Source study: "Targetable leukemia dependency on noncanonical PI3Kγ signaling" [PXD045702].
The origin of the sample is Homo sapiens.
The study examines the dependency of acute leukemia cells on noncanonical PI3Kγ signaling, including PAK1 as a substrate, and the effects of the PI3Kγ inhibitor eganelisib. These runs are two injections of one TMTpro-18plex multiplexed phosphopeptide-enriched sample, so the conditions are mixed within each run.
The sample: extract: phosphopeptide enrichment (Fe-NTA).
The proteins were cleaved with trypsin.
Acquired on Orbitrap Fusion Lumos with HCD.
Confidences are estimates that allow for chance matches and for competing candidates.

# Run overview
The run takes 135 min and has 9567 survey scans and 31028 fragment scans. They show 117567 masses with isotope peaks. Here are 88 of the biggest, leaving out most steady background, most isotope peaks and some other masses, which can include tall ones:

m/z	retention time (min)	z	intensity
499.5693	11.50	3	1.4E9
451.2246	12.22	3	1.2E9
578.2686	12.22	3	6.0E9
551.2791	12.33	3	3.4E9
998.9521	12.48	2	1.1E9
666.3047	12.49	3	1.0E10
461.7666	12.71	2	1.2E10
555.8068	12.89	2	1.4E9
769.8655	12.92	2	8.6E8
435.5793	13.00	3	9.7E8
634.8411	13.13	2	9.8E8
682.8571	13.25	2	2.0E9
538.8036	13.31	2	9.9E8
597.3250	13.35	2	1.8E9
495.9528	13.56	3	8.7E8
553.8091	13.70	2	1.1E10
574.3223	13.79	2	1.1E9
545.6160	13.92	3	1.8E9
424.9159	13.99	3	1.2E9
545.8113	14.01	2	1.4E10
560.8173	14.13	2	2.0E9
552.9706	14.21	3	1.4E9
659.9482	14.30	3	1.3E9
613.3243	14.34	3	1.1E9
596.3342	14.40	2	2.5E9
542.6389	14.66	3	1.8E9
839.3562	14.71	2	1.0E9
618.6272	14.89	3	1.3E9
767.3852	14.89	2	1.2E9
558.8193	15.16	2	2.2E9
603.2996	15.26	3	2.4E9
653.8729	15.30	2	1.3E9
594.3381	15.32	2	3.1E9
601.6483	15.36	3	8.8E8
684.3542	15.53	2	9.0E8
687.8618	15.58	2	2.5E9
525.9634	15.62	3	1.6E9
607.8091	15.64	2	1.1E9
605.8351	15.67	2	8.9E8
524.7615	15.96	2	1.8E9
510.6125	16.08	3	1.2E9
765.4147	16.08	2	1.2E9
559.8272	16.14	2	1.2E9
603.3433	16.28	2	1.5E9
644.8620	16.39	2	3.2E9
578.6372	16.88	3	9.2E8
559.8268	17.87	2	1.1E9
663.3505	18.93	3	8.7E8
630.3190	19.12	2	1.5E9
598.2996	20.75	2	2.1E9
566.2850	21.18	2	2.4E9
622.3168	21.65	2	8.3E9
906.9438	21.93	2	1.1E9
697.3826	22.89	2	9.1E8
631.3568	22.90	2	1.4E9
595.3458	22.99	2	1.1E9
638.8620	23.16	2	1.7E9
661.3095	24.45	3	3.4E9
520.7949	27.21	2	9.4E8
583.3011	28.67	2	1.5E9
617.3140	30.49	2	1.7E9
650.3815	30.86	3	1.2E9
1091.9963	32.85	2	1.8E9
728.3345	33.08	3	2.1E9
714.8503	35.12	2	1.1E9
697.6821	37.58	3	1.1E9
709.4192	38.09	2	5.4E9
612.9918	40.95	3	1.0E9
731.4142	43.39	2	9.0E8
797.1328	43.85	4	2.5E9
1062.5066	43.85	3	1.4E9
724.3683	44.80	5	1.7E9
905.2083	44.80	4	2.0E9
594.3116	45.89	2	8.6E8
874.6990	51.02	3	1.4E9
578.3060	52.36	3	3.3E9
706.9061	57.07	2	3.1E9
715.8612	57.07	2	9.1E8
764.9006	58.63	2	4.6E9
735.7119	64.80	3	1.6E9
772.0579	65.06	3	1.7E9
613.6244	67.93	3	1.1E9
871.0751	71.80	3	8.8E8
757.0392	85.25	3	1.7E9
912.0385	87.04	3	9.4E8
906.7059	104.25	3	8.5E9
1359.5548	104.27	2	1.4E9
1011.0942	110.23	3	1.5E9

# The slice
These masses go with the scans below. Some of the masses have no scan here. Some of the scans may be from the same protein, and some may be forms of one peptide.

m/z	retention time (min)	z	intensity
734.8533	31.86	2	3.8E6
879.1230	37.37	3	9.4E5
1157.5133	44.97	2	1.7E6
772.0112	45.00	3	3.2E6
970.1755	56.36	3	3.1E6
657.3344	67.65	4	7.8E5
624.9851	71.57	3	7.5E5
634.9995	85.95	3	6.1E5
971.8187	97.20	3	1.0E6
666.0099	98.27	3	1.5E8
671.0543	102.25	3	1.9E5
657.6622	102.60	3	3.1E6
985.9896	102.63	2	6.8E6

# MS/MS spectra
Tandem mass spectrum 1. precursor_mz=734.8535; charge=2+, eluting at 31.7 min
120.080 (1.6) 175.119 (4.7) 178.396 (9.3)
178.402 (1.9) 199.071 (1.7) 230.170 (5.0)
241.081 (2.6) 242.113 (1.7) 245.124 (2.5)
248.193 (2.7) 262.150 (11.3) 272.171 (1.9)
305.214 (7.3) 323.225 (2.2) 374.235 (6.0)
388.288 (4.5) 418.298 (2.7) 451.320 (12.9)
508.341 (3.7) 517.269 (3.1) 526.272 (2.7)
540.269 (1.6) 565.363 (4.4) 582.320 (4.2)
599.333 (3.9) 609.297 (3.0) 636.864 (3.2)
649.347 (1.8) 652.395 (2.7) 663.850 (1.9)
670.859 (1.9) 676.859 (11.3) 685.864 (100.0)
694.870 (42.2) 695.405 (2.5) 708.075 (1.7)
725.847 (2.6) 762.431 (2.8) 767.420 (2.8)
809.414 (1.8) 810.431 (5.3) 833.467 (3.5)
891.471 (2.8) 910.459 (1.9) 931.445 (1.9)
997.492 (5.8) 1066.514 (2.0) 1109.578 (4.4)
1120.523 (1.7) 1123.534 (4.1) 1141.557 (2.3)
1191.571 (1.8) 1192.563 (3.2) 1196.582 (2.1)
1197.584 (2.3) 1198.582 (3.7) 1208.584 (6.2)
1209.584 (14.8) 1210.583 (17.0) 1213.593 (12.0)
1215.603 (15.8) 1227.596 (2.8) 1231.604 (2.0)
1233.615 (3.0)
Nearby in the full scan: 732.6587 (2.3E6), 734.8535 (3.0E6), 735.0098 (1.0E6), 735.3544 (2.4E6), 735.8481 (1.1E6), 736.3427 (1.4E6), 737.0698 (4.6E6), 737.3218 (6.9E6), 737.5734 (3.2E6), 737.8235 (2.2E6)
Peptide: (tmtpro)-S(ph)STSLAFESR
Certainty: 99%
From: Cytospin-B (SPECC1, Q5M775)
Fragment assignments: 685.864 prec-98^2+, 262.150 y2, 305.214 tag ion, 997.492 y9, 175.119 y1, 1109.578 b8-98, 833.467 b6-98, 609.297 y5, 762.431 b5-98, 725.847 prec-18^2+, 245.124 y2-17, 910.459 y8, 931.445 b6, 649.347 b4-98, 809.414 y7, 120.080 imm F

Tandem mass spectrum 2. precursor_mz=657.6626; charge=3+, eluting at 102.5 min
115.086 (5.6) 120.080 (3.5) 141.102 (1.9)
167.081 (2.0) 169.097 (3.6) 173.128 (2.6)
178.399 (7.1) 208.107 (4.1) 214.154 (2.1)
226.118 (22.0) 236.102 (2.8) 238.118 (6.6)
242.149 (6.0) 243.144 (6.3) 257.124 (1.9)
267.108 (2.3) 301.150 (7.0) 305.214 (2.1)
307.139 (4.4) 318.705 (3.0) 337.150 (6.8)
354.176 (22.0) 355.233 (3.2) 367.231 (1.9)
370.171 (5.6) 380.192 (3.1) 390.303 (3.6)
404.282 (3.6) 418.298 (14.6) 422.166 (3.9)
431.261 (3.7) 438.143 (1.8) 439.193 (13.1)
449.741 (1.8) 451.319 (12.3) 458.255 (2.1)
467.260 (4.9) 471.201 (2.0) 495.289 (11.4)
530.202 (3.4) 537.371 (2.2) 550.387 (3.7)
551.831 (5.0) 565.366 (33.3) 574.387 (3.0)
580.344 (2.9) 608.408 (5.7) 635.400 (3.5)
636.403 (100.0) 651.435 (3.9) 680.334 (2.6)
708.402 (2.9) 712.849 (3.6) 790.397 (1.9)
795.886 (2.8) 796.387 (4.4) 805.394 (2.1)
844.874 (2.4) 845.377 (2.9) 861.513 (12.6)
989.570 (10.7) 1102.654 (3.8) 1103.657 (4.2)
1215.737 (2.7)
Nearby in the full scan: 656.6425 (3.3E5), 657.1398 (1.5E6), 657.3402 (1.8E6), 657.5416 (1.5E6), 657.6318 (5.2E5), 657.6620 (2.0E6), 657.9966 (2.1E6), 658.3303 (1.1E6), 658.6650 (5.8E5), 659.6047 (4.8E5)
Peptide: (tmtpro)-LFAPQQILQC(cam)S(ph)PAN
Certainty: 99%
From: Thymidine kinase, cytosolic (TK1, P04183)
Fragment assignments: 636.403 b3, 565.366 b2, 226.118 PQ internal, 354.176 PQQ internal, 418.298 b1, 861.513 b5, 989.570 b6, 301.150 y3, 242.149 QI internal, 608.408 a3, 370.171 y4-98, 467.260 PQQI internal, 1103.657 b7 13C, 1102.654 b7, 390.303 a1, 169.097 AP internal, 120.080 imm F, 530.202 y5-98, 355.233 QIL internal, 580.344 PQQIL internal, 708.402 PQQILQ internal, 1215.737 b8, 537.371 a2, 305.214 tag ion, 214.154 QI-28 internal, 257.124 QQ internal, 141.102 AP-28 internal

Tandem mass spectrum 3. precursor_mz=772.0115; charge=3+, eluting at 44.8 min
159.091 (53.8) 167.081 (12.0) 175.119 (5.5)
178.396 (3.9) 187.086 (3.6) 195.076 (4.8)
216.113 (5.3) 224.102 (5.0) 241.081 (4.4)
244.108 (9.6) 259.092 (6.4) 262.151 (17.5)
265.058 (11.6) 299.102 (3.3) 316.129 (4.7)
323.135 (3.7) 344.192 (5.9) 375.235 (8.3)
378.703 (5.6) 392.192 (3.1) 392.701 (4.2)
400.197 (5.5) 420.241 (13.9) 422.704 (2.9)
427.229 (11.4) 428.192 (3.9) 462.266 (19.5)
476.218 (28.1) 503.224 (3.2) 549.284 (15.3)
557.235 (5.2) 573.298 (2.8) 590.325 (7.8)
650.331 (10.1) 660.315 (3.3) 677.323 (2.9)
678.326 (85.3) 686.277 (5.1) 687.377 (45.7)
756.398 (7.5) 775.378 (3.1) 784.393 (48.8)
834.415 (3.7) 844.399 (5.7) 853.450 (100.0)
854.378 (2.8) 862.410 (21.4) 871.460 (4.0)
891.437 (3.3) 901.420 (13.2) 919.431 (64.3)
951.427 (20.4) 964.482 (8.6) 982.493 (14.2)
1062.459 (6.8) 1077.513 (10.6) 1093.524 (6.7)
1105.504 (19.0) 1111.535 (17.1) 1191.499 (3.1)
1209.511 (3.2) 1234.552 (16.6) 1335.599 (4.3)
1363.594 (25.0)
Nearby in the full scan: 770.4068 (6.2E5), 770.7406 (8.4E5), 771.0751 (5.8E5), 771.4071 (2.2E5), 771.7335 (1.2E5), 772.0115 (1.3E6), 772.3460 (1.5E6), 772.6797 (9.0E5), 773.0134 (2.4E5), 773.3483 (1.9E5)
Peptide: (tmtpro)-DEEPSGWEEPS(ph)PQSISR
Certainty: 99%
From: Trinucleotide repeat-containing gene 6B protein (TNRC6B, Q9UPQ9)
Fragment assignments: 853.450 y8-98, 678.326 b3, 919.431 b6, 159.091 imm W, 687.377 y6, 476.218 y8^2+, 1363.594 b9, 862.410 b5, 951.427 y8, 462.266 y4, 1105.504 b7, 262.151 y2, 1111.535 y10-98, 1234.552 b8, 549.284 b2, 982.493 y9-98, 420.241 b1, 901.420 b6-18, 265.058 PS(ph) internal, 427.229 y8-98^2+, 1077.513 a7, 650.331 a3, 244.108 GW internal, 375.235 y3, 590.325 y5, 756.398 y7-98, 1062.459 y9-18, 259.092 EE internal, 344.192 y6^2+, 844.399 b5-18, 378.703 y7-98^2+, 175.119 y1, 216.113 GW-28 internal, 557.235 PSGWE internal, 686.277 PSGWEE internal, 316.129 WE internal, 241.081 EE-18 internal, 1335.599 a9, 428.192 PSGW internal, 834.415 a5, 660.315 b3-18, 891.437 a6, 1209.511 y10, 1191.499 y10-18, 775.378 b4, 573.298 y5-17, 854.378 y7

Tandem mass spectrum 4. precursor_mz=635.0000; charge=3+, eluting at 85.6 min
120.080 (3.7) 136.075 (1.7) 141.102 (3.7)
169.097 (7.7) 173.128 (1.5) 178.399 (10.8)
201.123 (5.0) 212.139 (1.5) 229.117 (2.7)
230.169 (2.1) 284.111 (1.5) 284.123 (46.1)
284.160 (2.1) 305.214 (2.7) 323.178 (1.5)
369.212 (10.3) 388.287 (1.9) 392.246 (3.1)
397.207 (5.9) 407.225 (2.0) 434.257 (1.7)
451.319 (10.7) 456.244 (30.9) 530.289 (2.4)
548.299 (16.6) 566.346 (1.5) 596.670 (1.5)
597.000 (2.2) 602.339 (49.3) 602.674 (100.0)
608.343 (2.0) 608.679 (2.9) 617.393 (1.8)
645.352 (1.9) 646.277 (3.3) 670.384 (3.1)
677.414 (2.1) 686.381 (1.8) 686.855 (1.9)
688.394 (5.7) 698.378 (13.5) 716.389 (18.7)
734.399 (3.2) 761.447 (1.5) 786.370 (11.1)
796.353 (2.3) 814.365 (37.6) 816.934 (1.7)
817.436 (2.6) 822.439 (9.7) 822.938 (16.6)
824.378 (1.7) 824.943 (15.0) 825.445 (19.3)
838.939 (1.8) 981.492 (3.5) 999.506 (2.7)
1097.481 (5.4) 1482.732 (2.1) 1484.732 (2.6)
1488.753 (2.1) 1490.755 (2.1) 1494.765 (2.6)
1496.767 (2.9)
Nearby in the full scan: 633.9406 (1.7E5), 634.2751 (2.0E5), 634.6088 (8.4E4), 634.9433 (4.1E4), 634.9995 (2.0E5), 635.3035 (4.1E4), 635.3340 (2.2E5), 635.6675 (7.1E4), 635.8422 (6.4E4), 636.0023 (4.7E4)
Peptide: unknown

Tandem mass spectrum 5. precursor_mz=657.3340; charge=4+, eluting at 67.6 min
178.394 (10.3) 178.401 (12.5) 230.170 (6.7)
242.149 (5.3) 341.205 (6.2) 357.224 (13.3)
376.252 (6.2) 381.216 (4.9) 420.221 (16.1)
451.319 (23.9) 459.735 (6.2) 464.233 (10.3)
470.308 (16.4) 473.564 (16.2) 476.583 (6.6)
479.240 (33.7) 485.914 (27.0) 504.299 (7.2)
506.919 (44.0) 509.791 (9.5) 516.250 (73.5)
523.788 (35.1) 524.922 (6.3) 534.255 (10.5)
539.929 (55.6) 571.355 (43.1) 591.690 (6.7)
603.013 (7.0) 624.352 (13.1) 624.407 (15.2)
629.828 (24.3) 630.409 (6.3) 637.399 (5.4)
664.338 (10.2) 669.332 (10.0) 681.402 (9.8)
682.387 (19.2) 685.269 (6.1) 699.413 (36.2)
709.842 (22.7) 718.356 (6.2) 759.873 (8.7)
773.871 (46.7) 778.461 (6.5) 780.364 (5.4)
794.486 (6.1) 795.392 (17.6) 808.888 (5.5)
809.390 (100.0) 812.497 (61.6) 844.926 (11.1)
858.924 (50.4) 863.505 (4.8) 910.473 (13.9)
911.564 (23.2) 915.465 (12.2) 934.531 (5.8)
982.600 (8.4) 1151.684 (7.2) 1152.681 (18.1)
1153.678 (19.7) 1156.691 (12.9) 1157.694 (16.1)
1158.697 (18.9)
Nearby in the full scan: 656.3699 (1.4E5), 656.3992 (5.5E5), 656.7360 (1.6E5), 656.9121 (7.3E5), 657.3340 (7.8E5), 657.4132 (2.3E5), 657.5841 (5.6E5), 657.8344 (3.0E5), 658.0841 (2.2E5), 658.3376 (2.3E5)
Peptide: (tmtpro)-SYRPTHPDC(cam)QAVLQTLLS(ph)R
Certainty: 99%
From: Trinucleotide repeat-containing gene 6B protein (TNRC6B, Q9UPQ9)
Fragment assignments: 809.390 b11^2+, 516.250 b10^3+, 812.497 y7-98, 539.929 b11^3+, 858.924 b12^2+, 773.871 b10^2+, 571.355 y5-98, 699.413 y6-98, 523.788 b6^2+, 629.828 b8^2+, 911.564 y8-98, 709.842 b9^2+, 470.308 y4-98, 473.564 b9^3+, 420.221 b8^3+, 910.473 y7, 357.224 y3-98, 915.465 b13^2+, 669.332 y5, 982.600 y9-98, 780.364 y6-17, 242.149 LQ internal

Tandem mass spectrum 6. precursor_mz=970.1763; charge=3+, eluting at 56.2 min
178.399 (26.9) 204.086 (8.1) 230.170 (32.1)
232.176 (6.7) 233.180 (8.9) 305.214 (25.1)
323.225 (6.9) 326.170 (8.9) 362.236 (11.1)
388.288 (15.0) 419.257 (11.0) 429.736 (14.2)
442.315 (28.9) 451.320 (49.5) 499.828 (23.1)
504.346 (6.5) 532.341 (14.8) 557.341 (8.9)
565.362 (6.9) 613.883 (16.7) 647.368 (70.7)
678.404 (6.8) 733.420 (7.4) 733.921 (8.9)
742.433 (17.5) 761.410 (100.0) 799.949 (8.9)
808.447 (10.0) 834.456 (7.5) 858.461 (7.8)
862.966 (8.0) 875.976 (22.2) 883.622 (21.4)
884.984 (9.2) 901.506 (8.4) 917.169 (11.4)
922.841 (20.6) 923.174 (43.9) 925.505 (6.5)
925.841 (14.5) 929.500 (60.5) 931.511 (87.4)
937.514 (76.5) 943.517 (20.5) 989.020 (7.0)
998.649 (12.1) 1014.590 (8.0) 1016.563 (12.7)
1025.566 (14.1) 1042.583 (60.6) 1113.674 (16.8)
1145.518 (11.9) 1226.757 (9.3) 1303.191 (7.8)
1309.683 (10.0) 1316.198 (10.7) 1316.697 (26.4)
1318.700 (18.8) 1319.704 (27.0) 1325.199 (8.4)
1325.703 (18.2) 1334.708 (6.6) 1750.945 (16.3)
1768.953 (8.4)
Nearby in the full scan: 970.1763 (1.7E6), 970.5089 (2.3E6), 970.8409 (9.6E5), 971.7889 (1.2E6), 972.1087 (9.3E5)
Peptide: (tmtpro)-GGIDNPAITS(ph)DQELDDK(tmtpro)K(tmtpro)
Certainty: 98%
From: Rho GTPase-activating protein 5 (ARHGAP5, Q13017)
Fragment assignments: 761.410 b5, 937.514 prec-98^3+, 647.368 b4, 1042.583 b8, 929.500 b7, 451.320 y1, 442.315 y2^2+, 305.214 tag ion, 499.828 y3^2+, 883.622 y2, 742.433 y7^2+, 1113.674 y4, 613.883 y5^2+, 532.341 b3, 1025.566 b8-17, 998.649 y3, 362.236 b1, 419.257 b2, 1226.757 y5, 884.984 y10-98^2+, 799.949 y8^2+, 557.341 y4^2+, 733.921 y7-17^2+, 1768.953 y10-98, 901.506 a7, 1014.590 a8, 858.461 b6, 834.456 y9-98^2+, 733.420 a5, 678.404 y6^2+, 504.346 a3

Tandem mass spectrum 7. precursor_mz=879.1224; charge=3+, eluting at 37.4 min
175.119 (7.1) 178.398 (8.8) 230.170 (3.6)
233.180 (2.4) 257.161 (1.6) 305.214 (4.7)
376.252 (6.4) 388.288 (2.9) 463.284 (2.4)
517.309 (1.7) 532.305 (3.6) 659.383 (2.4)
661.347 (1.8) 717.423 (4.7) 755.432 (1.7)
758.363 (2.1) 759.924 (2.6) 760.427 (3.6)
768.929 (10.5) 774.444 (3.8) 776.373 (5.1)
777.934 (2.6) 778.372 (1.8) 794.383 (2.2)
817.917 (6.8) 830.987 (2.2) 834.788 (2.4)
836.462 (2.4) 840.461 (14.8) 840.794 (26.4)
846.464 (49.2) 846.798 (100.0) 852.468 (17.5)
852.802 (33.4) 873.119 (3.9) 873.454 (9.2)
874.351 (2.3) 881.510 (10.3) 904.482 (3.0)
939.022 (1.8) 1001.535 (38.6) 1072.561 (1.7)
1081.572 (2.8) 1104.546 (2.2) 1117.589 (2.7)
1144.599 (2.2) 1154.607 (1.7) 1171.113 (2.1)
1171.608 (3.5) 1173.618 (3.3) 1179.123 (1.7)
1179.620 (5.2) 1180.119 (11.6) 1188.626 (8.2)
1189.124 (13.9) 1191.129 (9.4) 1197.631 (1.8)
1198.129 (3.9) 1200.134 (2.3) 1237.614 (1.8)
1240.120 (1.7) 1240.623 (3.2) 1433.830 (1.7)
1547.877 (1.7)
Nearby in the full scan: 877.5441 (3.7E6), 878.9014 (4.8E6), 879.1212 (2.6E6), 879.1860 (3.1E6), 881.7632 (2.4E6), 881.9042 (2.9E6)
Peptide: (tmtpro)-ASS(ph)EDTLNK(tmtpro)PGSTAASGVVR
Certainty: 95%
From: Cytospin-B (SPECC1, Q5M775)
Fragment assignments: 846.798 prec-98^3+ 13C, 846.464 prec-98^3+, 1001.535 y11, 768.929 b9-98^2+, 881.510 y15^2+, 873.454 prec-17^3+, 175.119 y1, 817.917 b9^2+, 376.252 b1, 776.373 b5-98, 717.423 y12^2+, 305.214 tag ion, 873.119 prec-18^3+, 774.444 y13^2+, 760.427 y8, 532.305 b3-98, 904.482 y10, 1081.572 y19-98^2+, 463.284 b2, 659.383 y7, 874.351 b5, 1104.546 b8-98, 830.987 y14^2+, 661.347 b4-98, 939.022 y16^2+, 1547.877 y13, 1433.830 y12, 517.309 y5, 257.161 y2-17

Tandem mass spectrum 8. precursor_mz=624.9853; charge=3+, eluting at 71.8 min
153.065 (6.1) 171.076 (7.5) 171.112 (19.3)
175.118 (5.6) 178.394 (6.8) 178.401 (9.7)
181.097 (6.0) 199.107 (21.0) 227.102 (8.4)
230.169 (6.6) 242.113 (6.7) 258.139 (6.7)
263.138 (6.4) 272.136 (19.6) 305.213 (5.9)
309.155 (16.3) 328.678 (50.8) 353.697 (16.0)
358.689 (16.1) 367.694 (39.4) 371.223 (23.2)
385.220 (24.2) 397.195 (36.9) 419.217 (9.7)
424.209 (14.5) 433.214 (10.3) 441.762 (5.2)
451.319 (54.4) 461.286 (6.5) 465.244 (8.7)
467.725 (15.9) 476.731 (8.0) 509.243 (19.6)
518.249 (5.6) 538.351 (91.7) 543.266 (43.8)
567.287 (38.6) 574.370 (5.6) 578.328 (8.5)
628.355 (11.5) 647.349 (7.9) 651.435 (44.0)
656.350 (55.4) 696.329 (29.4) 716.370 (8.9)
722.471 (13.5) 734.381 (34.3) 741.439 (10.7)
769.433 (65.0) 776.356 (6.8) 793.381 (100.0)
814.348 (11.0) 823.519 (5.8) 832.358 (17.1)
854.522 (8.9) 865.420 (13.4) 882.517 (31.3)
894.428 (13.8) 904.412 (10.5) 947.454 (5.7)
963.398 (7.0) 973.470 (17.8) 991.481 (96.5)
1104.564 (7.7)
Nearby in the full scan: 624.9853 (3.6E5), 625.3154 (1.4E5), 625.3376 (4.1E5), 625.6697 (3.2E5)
Peptide: (tmtpro)-C(cam)LS(ph)SMSTALSK(tmtpro)
Certainty: 85%
Alternative assignments: (tmtpro)-C(cam)LSS(ph)MSTALSK(tmtpro), 15%
These differ only in where the modification sits.
From: Isoform 3 of Myoferlin (MYOF, Q9NZM1-3)
Fragment assignments (best match): 538.351 y2, 451.319 y1, 651.435 y3, 734.381 b4-98, 832.358 b4, 722.471 y4, 865.420 b5-98, 814.348 b4-18, 465.244 b1, 578.328 b2, 647.349 b3-98, 963.398 b5, 305.213 tag ion, 823.519 y5

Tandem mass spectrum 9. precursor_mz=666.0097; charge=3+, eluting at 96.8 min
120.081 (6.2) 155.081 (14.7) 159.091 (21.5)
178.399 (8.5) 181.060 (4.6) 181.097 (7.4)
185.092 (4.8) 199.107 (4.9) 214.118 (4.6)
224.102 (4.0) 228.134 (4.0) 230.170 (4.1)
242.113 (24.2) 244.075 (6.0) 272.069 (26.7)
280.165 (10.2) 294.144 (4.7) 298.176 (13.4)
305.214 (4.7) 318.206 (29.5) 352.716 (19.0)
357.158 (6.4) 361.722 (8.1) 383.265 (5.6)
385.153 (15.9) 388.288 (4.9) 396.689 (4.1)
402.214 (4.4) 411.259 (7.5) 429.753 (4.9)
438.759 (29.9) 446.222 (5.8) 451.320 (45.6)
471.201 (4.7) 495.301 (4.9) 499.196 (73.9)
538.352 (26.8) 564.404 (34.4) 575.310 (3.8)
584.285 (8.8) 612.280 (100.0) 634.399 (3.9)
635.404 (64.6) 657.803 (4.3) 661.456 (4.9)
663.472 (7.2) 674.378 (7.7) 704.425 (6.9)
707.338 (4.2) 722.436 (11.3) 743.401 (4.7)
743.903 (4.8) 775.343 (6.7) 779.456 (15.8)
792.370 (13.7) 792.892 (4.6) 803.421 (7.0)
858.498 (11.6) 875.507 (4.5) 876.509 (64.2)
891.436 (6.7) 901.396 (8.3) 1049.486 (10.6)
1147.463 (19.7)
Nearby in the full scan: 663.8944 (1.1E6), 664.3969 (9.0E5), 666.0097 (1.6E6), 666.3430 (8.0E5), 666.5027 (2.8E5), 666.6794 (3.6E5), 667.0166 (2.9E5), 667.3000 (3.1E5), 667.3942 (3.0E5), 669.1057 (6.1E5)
Peptide: (ac)-S(ph)C(cam)INLPTVLPGSPSK(tmtpro)
Certainty: 99%
From: Thymidine kinase, cytosolic (TK1, P04183)
Fragment assignments: 612.280 b5-98, 499.196 b4-98, 635.404 y3, 876.509 y6, 451.320 y1, 438.759 y6^2+, 318.206 y3^2+, 538.352 y2, 272.069 b2-98, 242.113 PGS internal, 352.716 y4-18^2+, 385.153 b3-98, 779.456 y5, 155.081 PG internal, 298.176 PTV internal, 858.498 y6-18, 722.436 y4, 280.165 PTV-18 internal, 361.722 y4^2+, 411.259 LPTV internal, 181.097 PT-18 internal, 704.425 y4-18, 495.301 y7^2+, 199.107 PT internal, 429.753 y6-18^2+, 185.092 SP internal, 305.214 tag ion, 224.102 PGS-18 internal, 228.134 IN internal

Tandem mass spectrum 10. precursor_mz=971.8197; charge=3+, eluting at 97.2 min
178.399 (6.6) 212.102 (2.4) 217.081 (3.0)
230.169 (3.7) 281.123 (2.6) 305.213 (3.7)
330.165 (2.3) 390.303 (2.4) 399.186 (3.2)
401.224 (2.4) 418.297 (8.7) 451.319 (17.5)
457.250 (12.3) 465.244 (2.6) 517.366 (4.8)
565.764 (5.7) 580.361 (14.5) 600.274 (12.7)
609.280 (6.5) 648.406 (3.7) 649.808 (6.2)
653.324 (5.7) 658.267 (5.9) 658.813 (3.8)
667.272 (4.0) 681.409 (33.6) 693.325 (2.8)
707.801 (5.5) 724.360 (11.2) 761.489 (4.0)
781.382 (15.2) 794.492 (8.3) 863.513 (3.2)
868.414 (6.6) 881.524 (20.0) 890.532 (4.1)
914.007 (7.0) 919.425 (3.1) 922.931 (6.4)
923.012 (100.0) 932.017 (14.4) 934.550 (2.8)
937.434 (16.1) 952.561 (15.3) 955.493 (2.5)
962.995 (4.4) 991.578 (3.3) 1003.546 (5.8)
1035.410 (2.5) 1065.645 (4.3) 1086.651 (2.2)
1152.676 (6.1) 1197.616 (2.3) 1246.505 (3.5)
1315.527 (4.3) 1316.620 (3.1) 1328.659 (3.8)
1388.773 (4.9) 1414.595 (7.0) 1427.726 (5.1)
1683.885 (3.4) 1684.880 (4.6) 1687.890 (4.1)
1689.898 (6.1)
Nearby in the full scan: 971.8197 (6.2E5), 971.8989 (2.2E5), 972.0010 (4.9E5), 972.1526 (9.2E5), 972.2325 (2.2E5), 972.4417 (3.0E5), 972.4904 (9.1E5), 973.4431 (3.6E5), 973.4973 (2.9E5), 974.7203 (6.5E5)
Peptide: (tmtpro)-C(cam)STAGSS(ph)PNSVSELSLASLTEK(tmtpro)
Certainty: 98%
From: Cytospin-B (SPECC1, Q5M775)
Fragment assignments: 681.409 y3, 881.524 y5, 451.319 y1, 937.434 b7-98, 952.561 y6, 781.382 b5, 580.361 y2, 724.360 b4, 794.492 y4, 1414.595 b11-18, 868.414 b6, 1152.676 y8, 653.324 b3, 1315.527 b10-18, 1065.645 y7, 305.213 tag ion, 1246.505 b9, 863.513 y5-18, 934.550 y6-18, 465.244 b1, 1035.410 b7, 330.165 SEL internal

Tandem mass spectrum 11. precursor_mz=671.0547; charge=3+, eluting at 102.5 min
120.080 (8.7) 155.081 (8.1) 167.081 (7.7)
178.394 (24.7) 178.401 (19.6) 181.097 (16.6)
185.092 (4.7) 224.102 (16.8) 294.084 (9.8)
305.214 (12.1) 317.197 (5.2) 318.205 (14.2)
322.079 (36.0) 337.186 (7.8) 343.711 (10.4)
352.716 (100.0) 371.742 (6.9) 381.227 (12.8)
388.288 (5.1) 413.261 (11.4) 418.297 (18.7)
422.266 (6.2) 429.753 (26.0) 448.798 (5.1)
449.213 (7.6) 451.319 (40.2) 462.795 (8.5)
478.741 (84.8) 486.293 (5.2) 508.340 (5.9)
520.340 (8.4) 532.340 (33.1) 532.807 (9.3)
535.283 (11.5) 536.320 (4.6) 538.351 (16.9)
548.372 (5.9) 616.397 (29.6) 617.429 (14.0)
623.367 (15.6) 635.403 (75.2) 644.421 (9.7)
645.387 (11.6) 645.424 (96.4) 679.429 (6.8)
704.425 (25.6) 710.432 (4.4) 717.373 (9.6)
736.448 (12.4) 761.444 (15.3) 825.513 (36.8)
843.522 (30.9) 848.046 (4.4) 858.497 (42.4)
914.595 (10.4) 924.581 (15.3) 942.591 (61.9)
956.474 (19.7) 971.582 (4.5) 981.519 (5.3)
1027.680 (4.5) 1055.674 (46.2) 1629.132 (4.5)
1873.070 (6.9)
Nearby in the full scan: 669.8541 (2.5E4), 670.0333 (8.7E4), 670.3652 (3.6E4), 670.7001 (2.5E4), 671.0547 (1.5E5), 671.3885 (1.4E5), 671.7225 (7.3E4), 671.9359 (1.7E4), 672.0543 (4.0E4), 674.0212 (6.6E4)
Relative to scan 9, this peptide measures about 15.14 Da heavier. Recurring here: scan 9's y1, y2, y3 and y3^2+.
Peptide: (tmtpro)-INLPTVLPGS(ph)PSK(tmtpro)
Certainty: 99%
From: Thymidine kinase, cytosolic (TK1, P04183)
Fragment assignments: 352.716 y4-98^2+, 645.424 b3, 478.741 y6^2+, 635.403 y3, 942.591 b6, 1055.674 b7, 858.497 y6-98, 451.319 y1, 825.513 b5-18, 322.079 PGS(ph) internal, 532.340 b2, 843.522 b5, 429.753 y6-98^2+, 704.425 y4-98, 956.474 y6, 418.297 b1, 538.351 y2, 761.444 y5-98, 924.581 b6-18, 318.205 y3^2+, 617.429 a3, 381.227 y5-98^2+, 305.214 tag ion, 535.283 y7^2+, 914.595 a6, 520.340 y2-18, 155.081 PG internal, 167.081 PS-18 internal, 486.293 y7-98^2+, 185.092 PS internal, 971.582 y7-98, 1027.680 a7

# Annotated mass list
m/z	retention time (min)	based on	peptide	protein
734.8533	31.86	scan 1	(tmtpro)-S(ph)STSLAFESR	SPECC1
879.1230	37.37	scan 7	(tmtpro)-ASS(ph)EDTLNK(tmtpro)PGSTAASGVVR	SPECC1
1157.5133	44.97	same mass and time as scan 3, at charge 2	(tmtpro)-DEEPSGWEEPS(ph)PQSISR	TNRC6B
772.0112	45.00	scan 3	(tmtpro)-DEEPSGWEEPS(ph)PQSISR	TNRC6B
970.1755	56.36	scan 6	(tmtpro)-GGIDNPAITS(ph)DQELDDK(tmtpro)K(tmtpro)	ARHGAP5
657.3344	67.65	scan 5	(tmtpro)-SYRPTHPDC(cam)QAVLQTLLS(ph)R	TNRC6B
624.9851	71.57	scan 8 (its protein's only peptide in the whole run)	(tmtpro)-C(cam)LS(ph)SMSTALSK(tmtpro) (site uncertain)	MYOF (rests on one peptide)
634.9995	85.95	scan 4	unknown	-
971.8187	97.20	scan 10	(tmtpro)-C(cam)STAGSS(ph)PNSVSELSLASLTEK(tmtpro)	SPECC1
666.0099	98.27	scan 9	(ac)-S(ph)C(cam)INLPTVLPGSPSK(tmtpro)	TK1
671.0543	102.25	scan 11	(tmtpro)-INLPTVLPGS(ph)PSK(tmtpro)	TK1
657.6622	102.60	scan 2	(tmtpro)-LFAPQQILQC(cam)S(ph)PAN	TK1
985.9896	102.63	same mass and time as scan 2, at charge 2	(tmtpro)-LFAPQQILQC(cam)S(ph)PAN	TK1

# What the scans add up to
- Scans 1, 7 and 10: 3 peptides of Cytospin-B (SPECC1, Q5M775). These scans cover residues 37-46, 53-72 and 355-376 of its 1068 residues.
- Scans 2, 9 and 11: 3 peptides of Thymidine kinase, cytosolic (TK1, P04183). These scans cover residues 2-16 and 221-234 of its 234 residues.
- Scans 3 and 5: 2 peptides of Trinucleotide repeat-containing gene 6B protein (TNRC6B, Q9UPQ9). These scans cover residues 592-610 and 869-885 of its 1833 residues.